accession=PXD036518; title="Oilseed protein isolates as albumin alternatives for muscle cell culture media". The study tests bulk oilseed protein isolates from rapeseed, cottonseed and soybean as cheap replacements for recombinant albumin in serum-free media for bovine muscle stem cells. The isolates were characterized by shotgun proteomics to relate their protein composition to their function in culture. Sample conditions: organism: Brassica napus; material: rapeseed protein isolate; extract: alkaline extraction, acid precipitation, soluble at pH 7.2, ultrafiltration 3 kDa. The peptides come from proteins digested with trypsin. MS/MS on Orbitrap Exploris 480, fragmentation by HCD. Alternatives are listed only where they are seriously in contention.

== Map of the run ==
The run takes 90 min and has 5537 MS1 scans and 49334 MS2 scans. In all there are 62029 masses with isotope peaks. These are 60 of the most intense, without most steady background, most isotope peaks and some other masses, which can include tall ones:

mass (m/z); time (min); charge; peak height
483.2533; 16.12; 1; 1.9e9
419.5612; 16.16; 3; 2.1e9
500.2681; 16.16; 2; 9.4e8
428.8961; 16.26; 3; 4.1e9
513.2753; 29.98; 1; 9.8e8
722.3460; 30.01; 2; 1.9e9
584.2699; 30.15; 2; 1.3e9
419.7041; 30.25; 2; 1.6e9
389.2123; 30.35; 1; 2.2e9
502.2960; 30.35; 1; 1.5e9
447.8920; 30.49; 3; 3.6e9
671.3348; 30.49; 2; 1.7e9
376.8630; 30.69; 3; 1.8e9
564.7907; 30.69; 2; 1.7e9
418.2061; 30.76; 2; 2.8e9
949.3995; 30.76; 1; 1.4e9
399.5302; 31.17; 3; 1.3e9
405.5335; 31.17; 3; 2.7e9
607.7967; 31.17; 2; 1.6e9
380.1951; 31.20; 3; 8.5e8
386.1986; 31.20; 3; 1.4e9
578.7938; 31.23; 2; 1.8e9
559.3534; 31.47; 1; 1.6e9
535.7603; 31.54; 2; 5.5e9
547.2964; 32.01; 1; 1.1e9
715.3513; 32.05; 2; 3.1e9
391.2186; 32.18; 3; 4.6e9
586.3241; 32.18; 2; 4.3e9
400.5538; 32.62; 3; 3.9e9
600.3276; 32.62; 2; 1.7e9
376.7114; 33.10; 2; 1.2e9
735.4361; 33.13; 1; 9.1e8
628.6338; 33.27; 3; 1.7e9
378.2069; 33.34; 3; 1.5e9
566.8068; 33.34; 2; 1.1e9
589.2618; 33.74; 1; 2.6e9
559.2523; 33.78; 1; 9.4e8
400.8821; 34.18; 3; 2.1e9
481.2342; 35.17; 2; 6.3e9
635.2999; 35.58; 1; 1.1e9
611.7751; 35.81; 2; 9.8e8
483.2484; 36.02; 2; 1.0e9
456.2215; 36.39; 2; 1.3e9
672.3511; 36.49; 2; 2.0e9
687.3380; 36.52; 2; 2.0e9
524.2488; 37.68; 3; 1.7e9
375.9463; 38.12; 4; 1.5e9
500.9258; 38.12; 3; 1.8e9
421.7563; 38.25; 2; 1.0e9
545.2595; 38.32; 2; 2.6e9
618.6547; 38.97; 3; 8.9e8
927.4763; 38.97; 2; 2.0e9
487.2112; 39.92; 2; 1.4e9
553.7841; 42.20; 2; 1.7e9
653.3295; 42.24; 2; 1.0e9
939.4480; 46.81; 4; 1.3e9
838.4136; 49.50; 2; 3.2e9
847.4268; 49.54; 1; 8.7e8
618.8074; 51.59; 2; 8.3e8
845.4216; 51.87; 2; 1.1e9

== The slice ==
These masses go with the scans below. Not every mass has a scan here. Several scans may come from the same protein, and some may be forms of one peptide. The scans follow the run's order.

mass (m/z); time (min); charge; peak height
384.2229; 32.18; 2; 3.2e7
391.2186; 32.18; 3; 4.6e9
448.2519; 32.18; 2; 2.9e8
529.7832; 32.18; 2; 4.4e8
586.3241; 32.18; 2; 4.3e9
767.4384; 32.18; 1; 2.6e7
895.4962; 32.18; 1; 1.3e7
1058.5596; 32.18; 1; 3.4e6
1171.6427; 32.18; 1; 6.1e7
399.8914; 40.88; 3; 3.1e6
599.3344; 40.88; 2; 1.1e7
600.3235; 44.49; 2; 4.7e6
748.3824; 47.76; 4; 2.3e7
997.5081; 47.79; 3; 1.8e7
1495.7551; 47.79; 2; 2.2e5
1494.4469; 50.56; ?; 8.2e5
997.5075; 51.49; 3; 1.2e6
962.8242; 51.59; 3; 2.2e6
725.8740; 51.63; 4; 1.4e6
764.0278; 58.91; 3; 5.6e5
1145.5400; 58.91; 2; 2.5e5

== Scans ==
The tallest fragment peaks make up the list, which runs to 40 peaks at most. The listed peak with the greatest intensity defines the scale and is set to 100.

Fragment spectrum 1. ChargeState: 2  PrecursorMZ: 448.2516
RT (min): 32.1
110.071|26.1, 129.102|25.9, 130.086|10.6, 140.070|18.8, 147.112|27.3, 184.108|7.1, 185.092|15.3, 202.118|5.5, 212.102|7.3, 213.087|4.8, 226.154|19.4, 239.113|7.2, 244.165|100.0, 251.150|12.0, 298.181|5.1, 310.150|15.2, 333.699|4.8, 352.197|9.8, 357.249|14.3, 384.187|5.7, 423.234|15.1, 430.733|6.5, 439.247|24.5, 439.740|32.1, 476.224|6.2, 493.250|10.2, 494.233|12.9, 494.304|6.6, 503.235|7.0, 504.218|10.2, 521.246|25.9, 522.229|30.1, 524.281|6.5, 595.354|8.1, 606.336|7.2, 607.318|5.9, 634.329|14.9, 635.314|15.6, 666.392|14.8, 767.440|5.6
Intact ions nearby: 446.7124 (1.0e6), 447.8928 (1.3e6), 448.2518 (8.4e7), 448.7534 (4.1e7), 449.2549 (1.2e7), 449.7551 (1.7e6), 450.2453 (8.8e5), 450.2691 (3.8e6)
Candidates:
#1 QTATHLPK, probability 99%
Ions assigned:
* 110.071 = imm. H
* 129.102 = y1-H2O
* 130.086 = y1-NH3
* 147.112 = y1
* 202.118 = a2
* 212.102 = b2-H2O
* 213.087 = b2-NH3
* 226.154 = y2-H2O
* 239.113 = int. TH
* 244.165 = y2
* 251.150 = int. HL
* 298.181 = y5++
* 310.150 = int. ATH
* 333.699 = y6++
* 352.197 = int. THL
* 357.249 = y3
* 384.187 = b4-H2O
* 423.234 = int. ATHL
* 439.247 = p-H2O++
* 439.740 = p-NH3++
* 494.304 = y4
* 521.246 = b5-H2O
* 522.229 = b5-NH3
* 595.354 = y5
* 634.329 = b6-H2O
* 635.314 = b6-NH3
* 666.392 = y6
* 767.440 = y7

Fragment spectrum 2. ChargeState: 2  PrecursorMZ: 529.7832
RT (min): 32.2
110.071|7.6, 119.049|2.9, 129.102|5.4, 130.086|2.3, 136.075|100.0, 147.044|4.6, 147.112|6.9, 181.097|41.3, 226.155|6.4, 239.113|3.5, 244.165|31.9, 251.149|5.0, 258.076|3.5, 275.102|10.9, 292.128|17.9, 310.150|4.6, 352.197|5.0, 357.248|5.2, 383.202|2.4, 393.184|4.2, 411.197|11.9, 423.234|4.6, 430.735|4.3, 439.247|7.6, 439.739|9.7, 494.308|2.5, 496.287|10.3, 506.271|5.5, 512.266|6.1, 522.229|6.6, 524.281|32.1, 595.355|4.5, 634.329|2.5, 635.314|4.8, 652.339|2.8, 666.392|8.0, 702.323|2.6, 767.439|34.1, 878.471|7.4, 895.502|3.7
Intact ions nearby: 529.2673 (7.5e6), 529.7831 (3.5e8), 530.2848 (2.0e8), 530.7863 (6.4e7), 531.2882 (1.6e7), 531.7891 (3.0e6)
Relative to scan 1, this peptide measures about 163.06 Da heavier. The two peak together, so the shorter may have broken off the longer in the ion source. Shared peaks include that scan's y1, y2, y3, y4, y5, y6 and y7.
Candidates:
#1 YQTATHLPK, probability 99%
Ions assigned:
* 110.071 = imm. H
* 129.102 = y1-H2O
* 130.086 = y1-NH3
* 136.075 = imm. Y
* 147.112 = y1
* 226.155 = y2-H2O
* 239.113 = int. TH
* 244.165 = y2
* 251.149 = int. HL
* 275.102 = b2-NH3
* 292.128 = b2
* 310.150 = int. ATH
* 352.197 = int. THL
* 357.248 = y3
* 411.197 = int. TATH
* 423.234 = int. ATHL
* 439.247 = y8-H2O++
* 439.739 = y8-NH3++
* 494.308 = y4
* 595.355 = y5
* 666.392 = y6
* 702.323 = b6
* 767.439 = y7
* 878.471 = y8-NH3
* 895.502 = y8

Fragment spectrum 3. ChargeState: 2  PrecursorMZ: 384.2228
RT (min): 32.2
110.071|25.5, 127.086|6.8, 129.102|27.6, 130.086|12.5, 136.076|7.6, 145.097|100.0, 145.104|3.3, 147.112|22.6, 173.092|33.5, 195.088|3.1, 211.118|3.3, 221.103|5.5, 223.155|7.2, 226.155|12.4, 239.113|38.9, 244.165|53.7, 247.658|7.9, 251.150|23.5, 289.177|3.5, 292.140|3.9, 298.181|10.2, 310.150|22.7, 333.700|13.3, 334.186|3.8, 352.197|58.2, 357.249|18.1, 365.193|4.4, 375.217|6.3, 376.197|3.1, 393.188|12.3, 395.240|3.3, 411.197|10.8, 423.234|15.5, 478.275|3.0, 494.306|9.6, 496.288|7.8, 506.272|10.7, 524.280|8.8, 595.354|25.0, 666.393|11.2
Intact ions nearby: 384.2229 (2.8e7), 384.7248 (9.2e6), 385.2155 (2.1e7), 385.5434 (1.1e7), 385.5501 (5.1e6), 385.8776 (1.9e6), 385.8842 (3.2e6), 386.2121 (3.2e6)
Relative to scan 1, the neutral mass is about 128.06 Da lighter. The two peak together, so the shorter may have broken off the longer in the ion source. Shared peaks include that scan's y1, y2, y3, y4, y5, y5++, y6 and y6++.
Candidates:
#1 TATHLPK, probability 99%
Ions assigned:
* 110.071 = imm. H
* 129.102 = y1-H2O
* 130.086 = y1-NH3
* 145.097 = a2
* 147.112 = y1
* 173.092 = b2
* 211.118 = int. TH-CO
* 221.103 = int. TH-H2O
* 223.155 = int. HL-CO
* 226.155 = y2-H2O
* 239.113 = int. TH
* 244.165 = y2
* 247.658 = y4++
* 251.150 = int. HL
* 289.177 = y5-H2O++
* 292.140 = int. ATH-H2O
* 298.181 = y5++
* 310.150 = int. ATH
* 333.700 = y6++
* 334.186 = int. THL-H2O
* 352.197 = int. THL
* 357.249 = y3
* 375.217 = p-H2O++
* 393.188 = b4-H2O
* 411.197 = b4
* 423.234 = int. ATHL
* 494.306 = y4
* 496.288 = a5
* 506.272 = b5-H2O
* 524.280 = b5
* 595.354 = y5
* 666.393 = y6

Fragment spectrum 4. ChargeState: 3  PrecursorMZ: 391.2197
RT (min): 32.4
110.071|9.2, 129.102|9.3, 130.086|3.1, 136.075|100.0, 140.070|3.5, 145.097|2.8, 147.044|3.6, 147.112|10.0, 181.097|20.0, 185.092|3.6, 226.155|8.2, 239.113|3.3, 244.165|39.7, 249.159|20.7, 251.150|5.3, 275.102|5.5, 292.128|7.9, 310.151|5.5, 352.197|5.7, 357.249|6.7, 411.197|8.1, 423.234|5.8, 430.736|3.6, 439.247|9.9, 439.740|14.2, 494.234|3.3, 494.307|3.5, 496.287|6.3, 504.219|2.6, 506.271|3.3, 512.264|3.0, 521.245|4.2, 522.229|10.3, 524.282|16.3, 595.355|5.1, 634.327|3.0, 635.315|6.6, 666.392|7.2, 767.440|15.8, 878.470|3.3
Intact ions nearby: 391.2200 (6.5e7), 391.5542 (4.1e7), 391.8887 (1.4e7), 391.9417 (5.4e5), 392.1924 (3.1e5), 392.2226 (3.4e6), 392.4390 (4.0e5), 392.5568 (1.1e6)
Relative to scan 2, this peptide measures about 113.09 Da heavier. The two peak together, so the shorter may have broken off the longer in the ion source. Shared peaks include scan 2's y1, y2, y3, y4, y5, y6 and y7.
Candidates:
#1 IYQTATHLPK, probability 99%
Ions assigned:
* 110.071 = imm. H
* 129.102 = y1-H2O
* 130.086 = y1-NH3
* 136.075 = imm. Y
* 147.112 = y1
* 226.155 = y2-H2O
* 239.113 = int. TH
* 244.165 = y2
* 249.159 = a2
* 251.150 = int. HL
* 292.128 = int. YQ
* 310.151 = int. ATH
* 352.197 = int. THL
* 357.249 = y3
* 411.197 = int. TATH
* 423.234 = int. ATHL
* 439.247 = y8-H2O++
* 439.740 = y8-NH3++
* 494.307 = y4
* 595.355 = y5
* 666.392 = y6
* 767.440 = y7
* 878.470 = y8-NH3

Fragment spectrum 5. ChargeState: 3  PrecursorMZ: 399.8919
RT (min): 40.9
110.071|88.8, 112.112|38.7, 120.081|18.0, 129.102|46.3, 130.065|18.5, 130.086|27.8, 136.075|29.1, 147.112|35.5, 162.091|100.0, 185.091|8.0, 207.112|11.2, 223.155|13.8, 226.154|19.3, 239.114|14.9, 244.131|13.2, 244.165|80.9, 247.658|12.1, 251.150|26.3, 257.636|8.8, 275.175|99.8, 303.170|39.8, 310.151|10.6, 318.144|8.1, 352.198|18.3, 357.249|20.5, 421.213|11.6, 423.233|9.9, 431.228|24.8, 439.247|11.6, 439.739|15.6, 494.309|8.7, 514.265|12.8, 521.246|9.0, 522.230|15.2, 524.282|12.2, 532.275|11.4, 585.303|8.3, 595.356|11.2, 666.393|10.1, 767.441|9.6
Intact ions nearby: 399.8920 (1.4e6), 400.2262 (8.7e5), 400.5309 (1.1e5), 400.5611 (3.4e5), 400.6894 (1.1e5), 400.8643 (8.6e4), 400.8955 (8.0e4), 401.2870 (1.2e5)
Against scan 4, this peptide measures about 26.02 Da heavier. Shared peaks include that scan's y1, y2, y3, y4, y5, y6 and y7.
Candidates:
#1 (+26)-IYQTATHLPK, probability 90%
Ions assigned:
* 110.071 = imm. H
* 112.112 = a1
* 129.102 = y1-H2O
* 130.086 = y1-NH3
* 136.075 = imm. Y
* 147.112 = y1
* 223.155 = int. HL-CO
* 226.154 = y2-H2O
* 239.114 = int. TH
* 244.165 = y2
* 247.658 = y4++
* 251.150 = int. HL
* 275.175 = a2
* 303.170 = b2
* 310.151 = int. ATH
* 352.198 = int. THL
* 357.249 = y3
* 421.213 = b7++
* 423.233 = int. ATHL
* 431.228 = b3
* 439.247 = y8-H2O++
* 439.739 = y8-NH3++
* 494.309 = y4
* 514.265 = b4-H2O
* 532.275 = b4
* 585.303 = b5-H2O
* 595.356 = y5
* 666.393 = y6
* 767.441 = y7

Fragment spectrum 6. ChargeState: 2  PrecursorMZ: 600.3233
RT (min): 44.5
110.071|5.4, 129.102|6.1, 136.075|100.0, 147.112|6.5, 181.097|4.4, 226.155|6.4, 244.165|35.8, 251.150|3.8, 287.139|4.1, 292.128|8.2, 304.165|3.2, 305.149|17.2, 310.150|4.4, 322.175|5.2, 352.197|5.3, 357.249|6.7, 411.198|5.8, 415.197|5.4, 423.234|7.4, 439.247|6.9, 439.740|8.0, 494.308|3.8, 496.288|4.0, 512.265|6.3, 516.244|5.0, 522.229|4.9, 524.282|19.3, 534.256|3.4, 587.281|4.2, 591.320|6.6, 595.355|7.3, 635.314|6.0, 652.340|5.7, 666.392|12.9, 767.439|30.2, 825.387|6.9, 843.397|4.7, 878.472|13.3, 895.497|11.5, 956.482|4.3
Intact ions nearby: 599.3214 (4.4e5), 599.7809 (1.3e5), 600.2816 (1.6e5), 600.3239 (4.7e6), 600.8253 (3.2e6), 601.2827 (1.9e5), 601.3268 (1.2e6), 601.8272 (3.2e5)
Candidates: no reliable match

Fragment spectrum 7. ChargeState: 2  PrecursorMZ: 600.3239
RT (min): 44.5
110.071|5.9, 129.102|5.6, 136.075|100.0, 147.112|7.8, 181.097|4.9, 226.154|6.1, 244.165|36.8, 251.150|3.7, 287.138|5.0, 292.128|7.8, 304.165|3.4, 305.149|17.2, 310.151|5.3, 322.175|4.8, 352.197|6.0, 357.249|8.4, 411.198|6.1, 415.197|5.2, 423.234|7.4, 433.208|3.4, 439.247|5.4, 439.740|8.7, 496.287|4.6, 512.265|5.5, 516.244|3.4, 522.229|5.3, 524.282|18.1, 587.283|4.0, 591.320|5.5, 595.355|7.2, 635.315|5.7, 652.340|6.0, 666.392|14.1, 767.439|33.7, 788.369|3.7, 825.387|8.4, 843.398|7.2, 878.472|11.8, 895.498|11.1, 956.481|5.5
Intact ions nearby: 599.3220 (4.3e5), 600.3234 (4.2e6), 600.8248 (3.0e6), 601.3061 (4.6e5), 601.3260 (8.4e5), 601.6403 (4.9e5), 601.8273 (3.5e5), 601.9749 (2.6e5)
Relative to scan 4, the neutral mass is about 28.00 Da heavier. The peaks in common include scan 4's y1, y2, y3, y5, y6 and y7.
Candidates:
#1 (fo)-IYQTATHLPK, probability 85%
Ions assigned:
* 110.071 = imm. H
* 129.102 = y1-H2O
* 136.075 = imm. Y
* 147.112 = y1
* 226.154 = y2-H2O
* 244.165 = y2
* 251.150 = int. HL
* 287.138 = b2-H2O
* 292.128 = int. YQ
* 305.149 = b2
* 310.151 = int. ATH
* 352.197 = int. THL
* 357.249 = y3
* 411.198 = int. TATH
* 415.197 = b3-H2O
* 423.234 = int. ATHL
* 433.208 = b3
* 439.247 = y8-H2O++
* 439.740 = y8-NH3++
* 516.244 = b4-H2O
* 587.283 = b5-H2O
* 591.320 = p-H2O++
* 595.355 = y5
* 666.392 = y6
* 767.439 = y7
* 825.387 = b7-H2O
* 843.398 = b7
* 878.472 = y8-NH3
* 895.498 = y8
* 956.481 = b8

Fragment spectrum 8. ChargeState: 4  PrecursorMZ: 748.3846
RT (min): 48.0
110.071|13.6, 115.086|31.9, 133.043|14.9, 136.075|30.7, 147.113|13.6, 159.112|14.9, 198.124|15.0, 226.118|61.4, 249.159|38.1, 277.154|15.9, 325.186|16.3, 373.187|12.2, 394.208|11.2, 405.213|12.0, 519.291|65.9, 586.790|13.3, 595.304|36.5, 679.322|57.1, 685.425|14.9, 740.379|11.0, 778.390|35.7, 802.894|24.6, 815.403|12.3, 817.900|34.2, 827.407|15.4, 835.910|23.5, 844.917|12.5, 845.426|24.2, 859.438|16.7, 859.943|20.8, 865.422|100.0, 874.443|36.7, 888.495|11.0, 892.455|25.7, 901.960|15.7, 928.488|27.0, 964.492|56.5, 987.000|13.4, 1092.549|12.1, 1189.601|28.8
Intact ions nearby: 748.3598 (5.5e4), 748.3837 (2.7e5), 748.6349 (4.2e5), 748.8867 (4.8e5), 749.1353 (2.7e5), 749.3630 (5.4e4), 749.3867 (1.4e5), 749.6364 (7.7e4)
Candidates:
#1 IYQTATHLPK(hex)VC(cam)NIPQVSVC(cam)PFQK, probability 85%
Ions assigned:
* 110.071 = imm. H
* 133.043 = imm. C(cam)
* 136.075 = imm. Y
* 147.113 = y1
* 198.124 = int. PQ-CO
* 226.118 = int. PQ
* 249.159 = a2
* 277.154 = b2
* 325.186 = int. NIP
* 373.187 = int. PFQ
* 405.213 = b3
* 519.291 = y4
* 586.790 = y10-NH3++
* 595.304 = y10++
* 679.322 = y5
* 778.390 = y6
* 815.403 = b7
* 835.910 = b13-H2O++
* 844.917 = b13++
* 845.426 = b13++ M+1
* 865.422 = y7
* 892.455 = b14-H2O++
* 928.488 = b8
* 964.492 = y8
* 1092.549 = y9
* 1189.601 = y10

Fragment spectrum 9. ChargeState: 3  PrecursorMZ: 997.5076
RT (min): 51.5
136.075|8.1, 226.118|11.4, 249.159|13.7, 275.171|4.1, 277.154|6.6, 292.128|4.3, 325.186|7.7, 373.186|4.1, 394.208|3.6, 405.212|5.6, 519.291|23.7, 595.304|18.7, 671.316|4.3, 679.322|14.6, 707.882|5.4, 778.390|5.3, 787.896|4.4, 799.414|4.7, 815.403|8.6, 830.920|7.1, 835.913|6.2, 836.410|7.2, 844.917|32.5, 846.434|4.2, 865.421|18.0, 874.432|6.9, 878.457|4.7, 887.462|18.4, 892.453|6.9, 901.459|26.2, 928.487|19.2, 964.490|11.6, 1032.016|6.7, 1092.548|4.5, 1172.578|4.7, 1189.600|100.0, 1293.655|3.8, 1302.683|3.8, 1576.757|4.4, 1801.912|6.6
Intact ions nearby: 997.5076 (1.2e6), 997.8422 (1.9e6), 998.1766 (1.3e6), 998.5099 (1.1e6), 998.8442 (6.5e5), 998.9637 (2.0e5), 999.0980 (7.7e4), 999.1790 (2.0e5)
Same neutral mass as scan 8, at another charge, but 3 min later. The peaks in common include scan 8's y4, y5, y6, y7, y8, y9, y10 and y10++.
Candidates:
#1 IYQTATHLPK(hex)VC(cam)NIPQVSVC(cam)PFQK, probability 80%
Ions assigned:
* 136.075 = imm. Y
* 226.118 = int. PQ
* 249.159 = a2
* 275.171 = y2
* 277.154 = b2
* 292.128 = int. YQ
* 325.186 = int. NIP
* 373.186 = int. PFQ
* 405.212 = b3
* 519.291 = y4
* 595.304 = y10++
* 671.316 = int. PQVSVC(cam)
* 679.322 = y5
* 707.882 = b11++
* 778.390 = y6
* 787.896 = b12++
* 815.403 = b7
* 835.913 = b13-H2O++
* 836.410 = b13-NH3++
* 844.917 = b13++
* 865.421 = y7
* 874.432 = int. PK(hex)VC(cam)NI
* 892.453 = b14-H2O++
* 901.459 = b14++
* 928.487 = b8
* 964.490 = y8
* 1032.016 = y16++
* 1092.548 = y9
* 1172.578 = y10-NH3
* 1189.600 = y10
* 1293.655 = y21++
* 1302.683 = y11
* 1576.757 = y13
* 1801.912 = b14

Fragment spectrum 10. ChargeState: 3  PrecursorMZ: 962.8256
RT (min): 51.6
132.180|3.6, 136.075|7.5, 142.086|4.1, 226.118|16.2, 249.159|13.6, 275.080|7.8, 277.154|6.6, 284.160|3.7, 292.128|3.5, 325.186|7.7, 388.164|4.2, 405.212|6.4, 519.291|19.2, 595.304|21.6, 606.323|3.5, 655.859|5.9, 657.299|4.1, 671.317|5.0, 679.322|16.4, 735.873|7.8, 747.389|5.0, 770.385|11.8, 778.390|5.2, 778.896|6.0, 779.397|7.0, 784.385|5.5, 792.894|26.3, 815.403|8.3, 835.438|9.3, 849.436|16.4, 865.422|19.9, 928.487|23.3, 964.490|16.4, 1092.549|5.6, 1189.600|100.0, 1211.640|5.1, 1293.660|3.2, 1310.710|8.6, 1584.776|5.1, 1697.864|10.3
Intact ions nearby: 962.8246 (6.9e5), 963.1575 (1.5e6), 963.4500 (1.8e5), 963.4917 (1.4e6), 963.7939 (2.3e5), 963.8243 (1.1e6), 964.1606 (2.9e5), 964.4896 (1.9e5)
Compared with scan 8, this peptide measures about 104.05 Da lighter. Recurring here: that scan's y4, y5, y6, y7, y8, y9, y10 and y10++. Moved by the same mass, divided by the ion's charge: scan 8's b13++ to 792.894.
Candidates:
#1 IYQTATHLPK(cm)VC(cam)NIPQVSVC(cam)PFQK, probability 75%
Ions assigned:
* 136.075 = imm. Y
* 226.118 = int. PQ
* 249.159 = a2
* 275.080 = int. C(cam)N
* 277.154 = b2
* 284.160 = int. PK(cm)
* 292.128 = int. YQ
* 325.186 = int. NIP
* 388.164 = int. C(cam)NI
* 405.212 = b3
* 519.291 = y4
* 595.304 = y10++
* 606.323 = b10++
* 655.859 = b11++
* 657.299 = int. PK(cm)VC(cam)N
* 671.317 = int. PQVSVC(cam)
* 679.322 = y5
* 735.873 = b12++
* 770.385 = int. PK(cm)VC(cam)NI
* 778.390 = y6
* 784.385 = b13-NH3++
* 792.894 = b13++
* 815.403 = b7
* 849.436 = b14++
* 865.422 = y7
* 928.487 = b8
* 964.490 = y8
* 1092.549 = y9
* 1189.600 = y10
* 1211.640 = b10
* 1310.710 = b11
* 1584.776 = b13
* 1697.864 = b14

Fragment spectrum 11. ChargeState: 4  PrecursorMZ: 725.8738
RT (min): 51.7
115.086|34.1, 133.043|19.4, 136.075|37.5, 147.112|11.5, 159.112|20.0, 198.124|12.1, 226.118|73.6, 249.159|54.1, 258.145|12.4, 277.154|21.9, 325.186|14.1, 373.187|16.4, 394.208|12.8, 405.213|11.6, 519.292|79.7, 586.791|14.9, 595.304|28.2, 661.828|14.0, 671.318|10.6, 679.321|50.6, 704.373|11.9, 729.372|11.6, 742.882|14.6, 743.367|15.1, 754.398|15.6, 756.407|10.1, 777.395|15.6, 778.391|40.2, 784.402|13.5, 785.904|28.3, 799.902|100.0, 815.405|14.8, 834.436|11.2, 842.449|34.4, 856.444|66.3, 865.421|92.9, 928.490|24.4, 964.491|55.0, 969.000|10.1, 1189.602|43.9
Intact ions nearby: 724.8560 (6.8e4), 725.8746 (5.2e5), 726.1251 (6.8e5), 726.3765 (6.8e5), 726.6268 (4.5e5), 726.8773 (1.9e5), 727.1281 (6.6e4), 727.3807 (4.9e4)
Candidates:
#1 IYQTATHLPK(lac)VC(cam)NIPQVSVC(cam)PFQK, probability 45%
Ions assigned:
* 133.043 = imm. C(cam)
* 136.075 = imm. Y
* 147.112 = y1
* 198.124 = int. PQ-CO
* 226.118 = int. PQ
* 249.159 = a2
* 258.145 = y2-NH3
* 277.154 = b2
* 325.186 = int. NIP
* 373.187 = int. PFQ
* 405.213 = b3
* 519.292 = y4
* 586.791 = y10-NH3++
* 595.304 = y10++
* 671.318 = int. PK(lac)VC(cam)N
* 679.321 = y5
* 742.882 = b12++
* 778.391 = y6
* 784.402 = int. PK(lac)VC(cam)NI
* 799.902 = b13++
* 815.405 = b7
* 856.444 = b14++
* 865.421 = y7
* 928.490 = b8
* 964.491 = y8
* 969.000 = b16++
* 1189.602 = y10

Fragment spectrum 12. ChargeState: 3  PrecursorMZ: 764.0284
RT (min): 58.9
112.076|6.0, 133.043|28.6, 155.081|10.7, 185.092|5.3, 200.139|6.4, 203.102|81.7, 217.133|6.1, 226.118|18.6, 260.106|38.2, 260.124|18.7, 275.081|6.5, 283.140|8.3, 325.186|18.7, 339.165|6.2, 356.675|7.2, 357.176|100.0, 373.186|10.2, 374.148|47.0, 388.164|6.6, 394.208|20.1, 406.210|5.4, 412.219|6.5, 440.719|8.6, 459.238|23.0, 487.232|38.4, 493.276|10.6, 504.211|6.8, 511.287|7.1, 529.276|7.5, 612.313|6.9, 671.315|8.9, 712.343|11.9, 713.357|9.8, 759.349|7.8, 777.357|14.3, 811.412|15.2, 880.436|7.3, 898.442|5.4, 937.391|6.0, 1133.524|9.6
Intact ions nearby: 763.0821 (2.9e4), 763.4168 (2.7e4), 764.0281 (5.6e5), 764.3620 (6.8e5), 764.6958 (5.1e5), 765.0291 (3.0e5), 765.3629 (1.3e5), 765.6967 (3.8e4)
Candidates:
#1 VC(cam)NIPQVSVC(cam)PFQK(fo)TM(ox)PGPS, probability 85%
Ions assigned:
* 133.043 = imm. C(cam)
* 155.081 = int. PG
* 185.092 = y2-H2O
* 203.102 = y2
* 226.118 = int. PQ
* 260.106 = b2
* 260.124 = y3
* 275.081 = int. C(cam)N
* 325.186 = int. NIP
* 339.165 = y4-H2O
* 357.176 = y4
* 373.186 = int. PFQ
* 374.148 = b3
* 388.164 = int. C(cam)NI
* 412.219 = int. PQVS
* 459.238 = a4
* 487.232 = b4
* 504.211 = y5
* 511.287 = int. PQVSV
* 529.276 = int. PFQK(fo)
* 671.315 = int. PQVSVC(cam)
* 712.343 = b6
* 777.357 = int. PFQK(fo)TM(ox)
* 811.412 = b7
* 880.436 = b8-H2O
* 898.442 = b8
* 1133.524 = y10

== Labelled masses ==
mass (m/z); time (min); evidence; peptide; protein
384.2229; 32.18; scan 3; TATHLPK; NAP1 (or a close relative)
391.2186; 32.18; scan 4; IYQTATHLPK; NAP1 (or a close relative)
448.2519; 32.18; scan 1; QTATHLPK; NAP1 (or a close relative)
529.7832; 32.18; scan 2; YQTATHLPK; NAP1 (or a close relative)
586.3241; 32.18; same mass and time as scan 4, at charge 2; IYQTATHLPK; NAP1 (or a close relative)
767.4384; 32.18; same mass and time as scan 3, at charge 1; TATHLPK; NAP1 (or a close relative)
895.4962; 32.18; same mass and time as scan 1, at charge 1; QTATHLPK; NAP1 (or a close relative)
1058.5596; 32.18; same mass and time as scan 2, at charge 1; YQTATHLPK; NAP1 (or a close relative)
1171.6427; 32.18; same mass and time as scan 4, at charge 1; IYQTATHLPK; NAP1 (or a close relative)
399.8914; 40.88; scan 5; (+26)-IYQTATHLPK; NAP1 (or a close relative)
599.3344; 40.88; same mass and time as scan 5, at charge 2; (+26)-IYQTATHLPK; NAP1 (or a close relative)
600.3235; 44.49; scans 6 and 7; (fo)-IYQTATHLPK; NAP1 (or a close relative)
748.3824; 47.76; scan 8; IYQTATHLPK(hex)VC(cam)NIPQVSVC(cam)PFQK; NAP1 (or a close relative)
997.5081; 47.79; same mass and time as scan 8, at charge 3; IYQTATHLPK(hex)VC(cam)NIPQVSVC(cam)PFQK; NAP1 (or a close relative)
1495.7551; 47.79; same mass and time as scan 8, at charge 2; IYQTATHLPK(hex)VC(cam)NIPQVSVC(cam)PFQK; NAP1 (or a close relative)
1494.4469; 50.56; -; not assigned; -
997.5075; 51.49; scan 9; IYQTATHLPK(hex)VC(cam)NIPQVSVC(cam)PFQK (uncertain); NAP1 (or a close relative), if the peptide is right
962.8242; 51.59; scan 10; IYQTATHLPK(cm)VC(cam)NIPQVSVC(cam)PFQK (uncertain); NAP1 (or a close relative), if the peptide is right
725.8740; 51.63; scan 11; IYQTATHLPK(lac)VC(cam)NIPQVSVC(cam)PFQK (only a guess); NAP1 (or a close relative), if the peptide is right
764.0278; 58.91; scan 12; VC(cam)NIPQVSVC(cam)PFQK(fo)TM(ox)PGPS; NAP1 (or a close relative)
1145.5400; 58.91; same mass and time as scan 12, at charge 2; VC(cam)NIPQVSVC(cam)PFQK(fo)TM(ox)PGPS; NAP1 (or a close relative)

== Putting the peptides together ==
- Scans 1, 2, 3, 4, 5, 7, 8 and 12: 6 peptides of Napin (NAP1, P17333). These scans cover residues 150-179 of its 180 residues. Each could also come from a close relative. Scans 9, 10 and 11 may belong here too.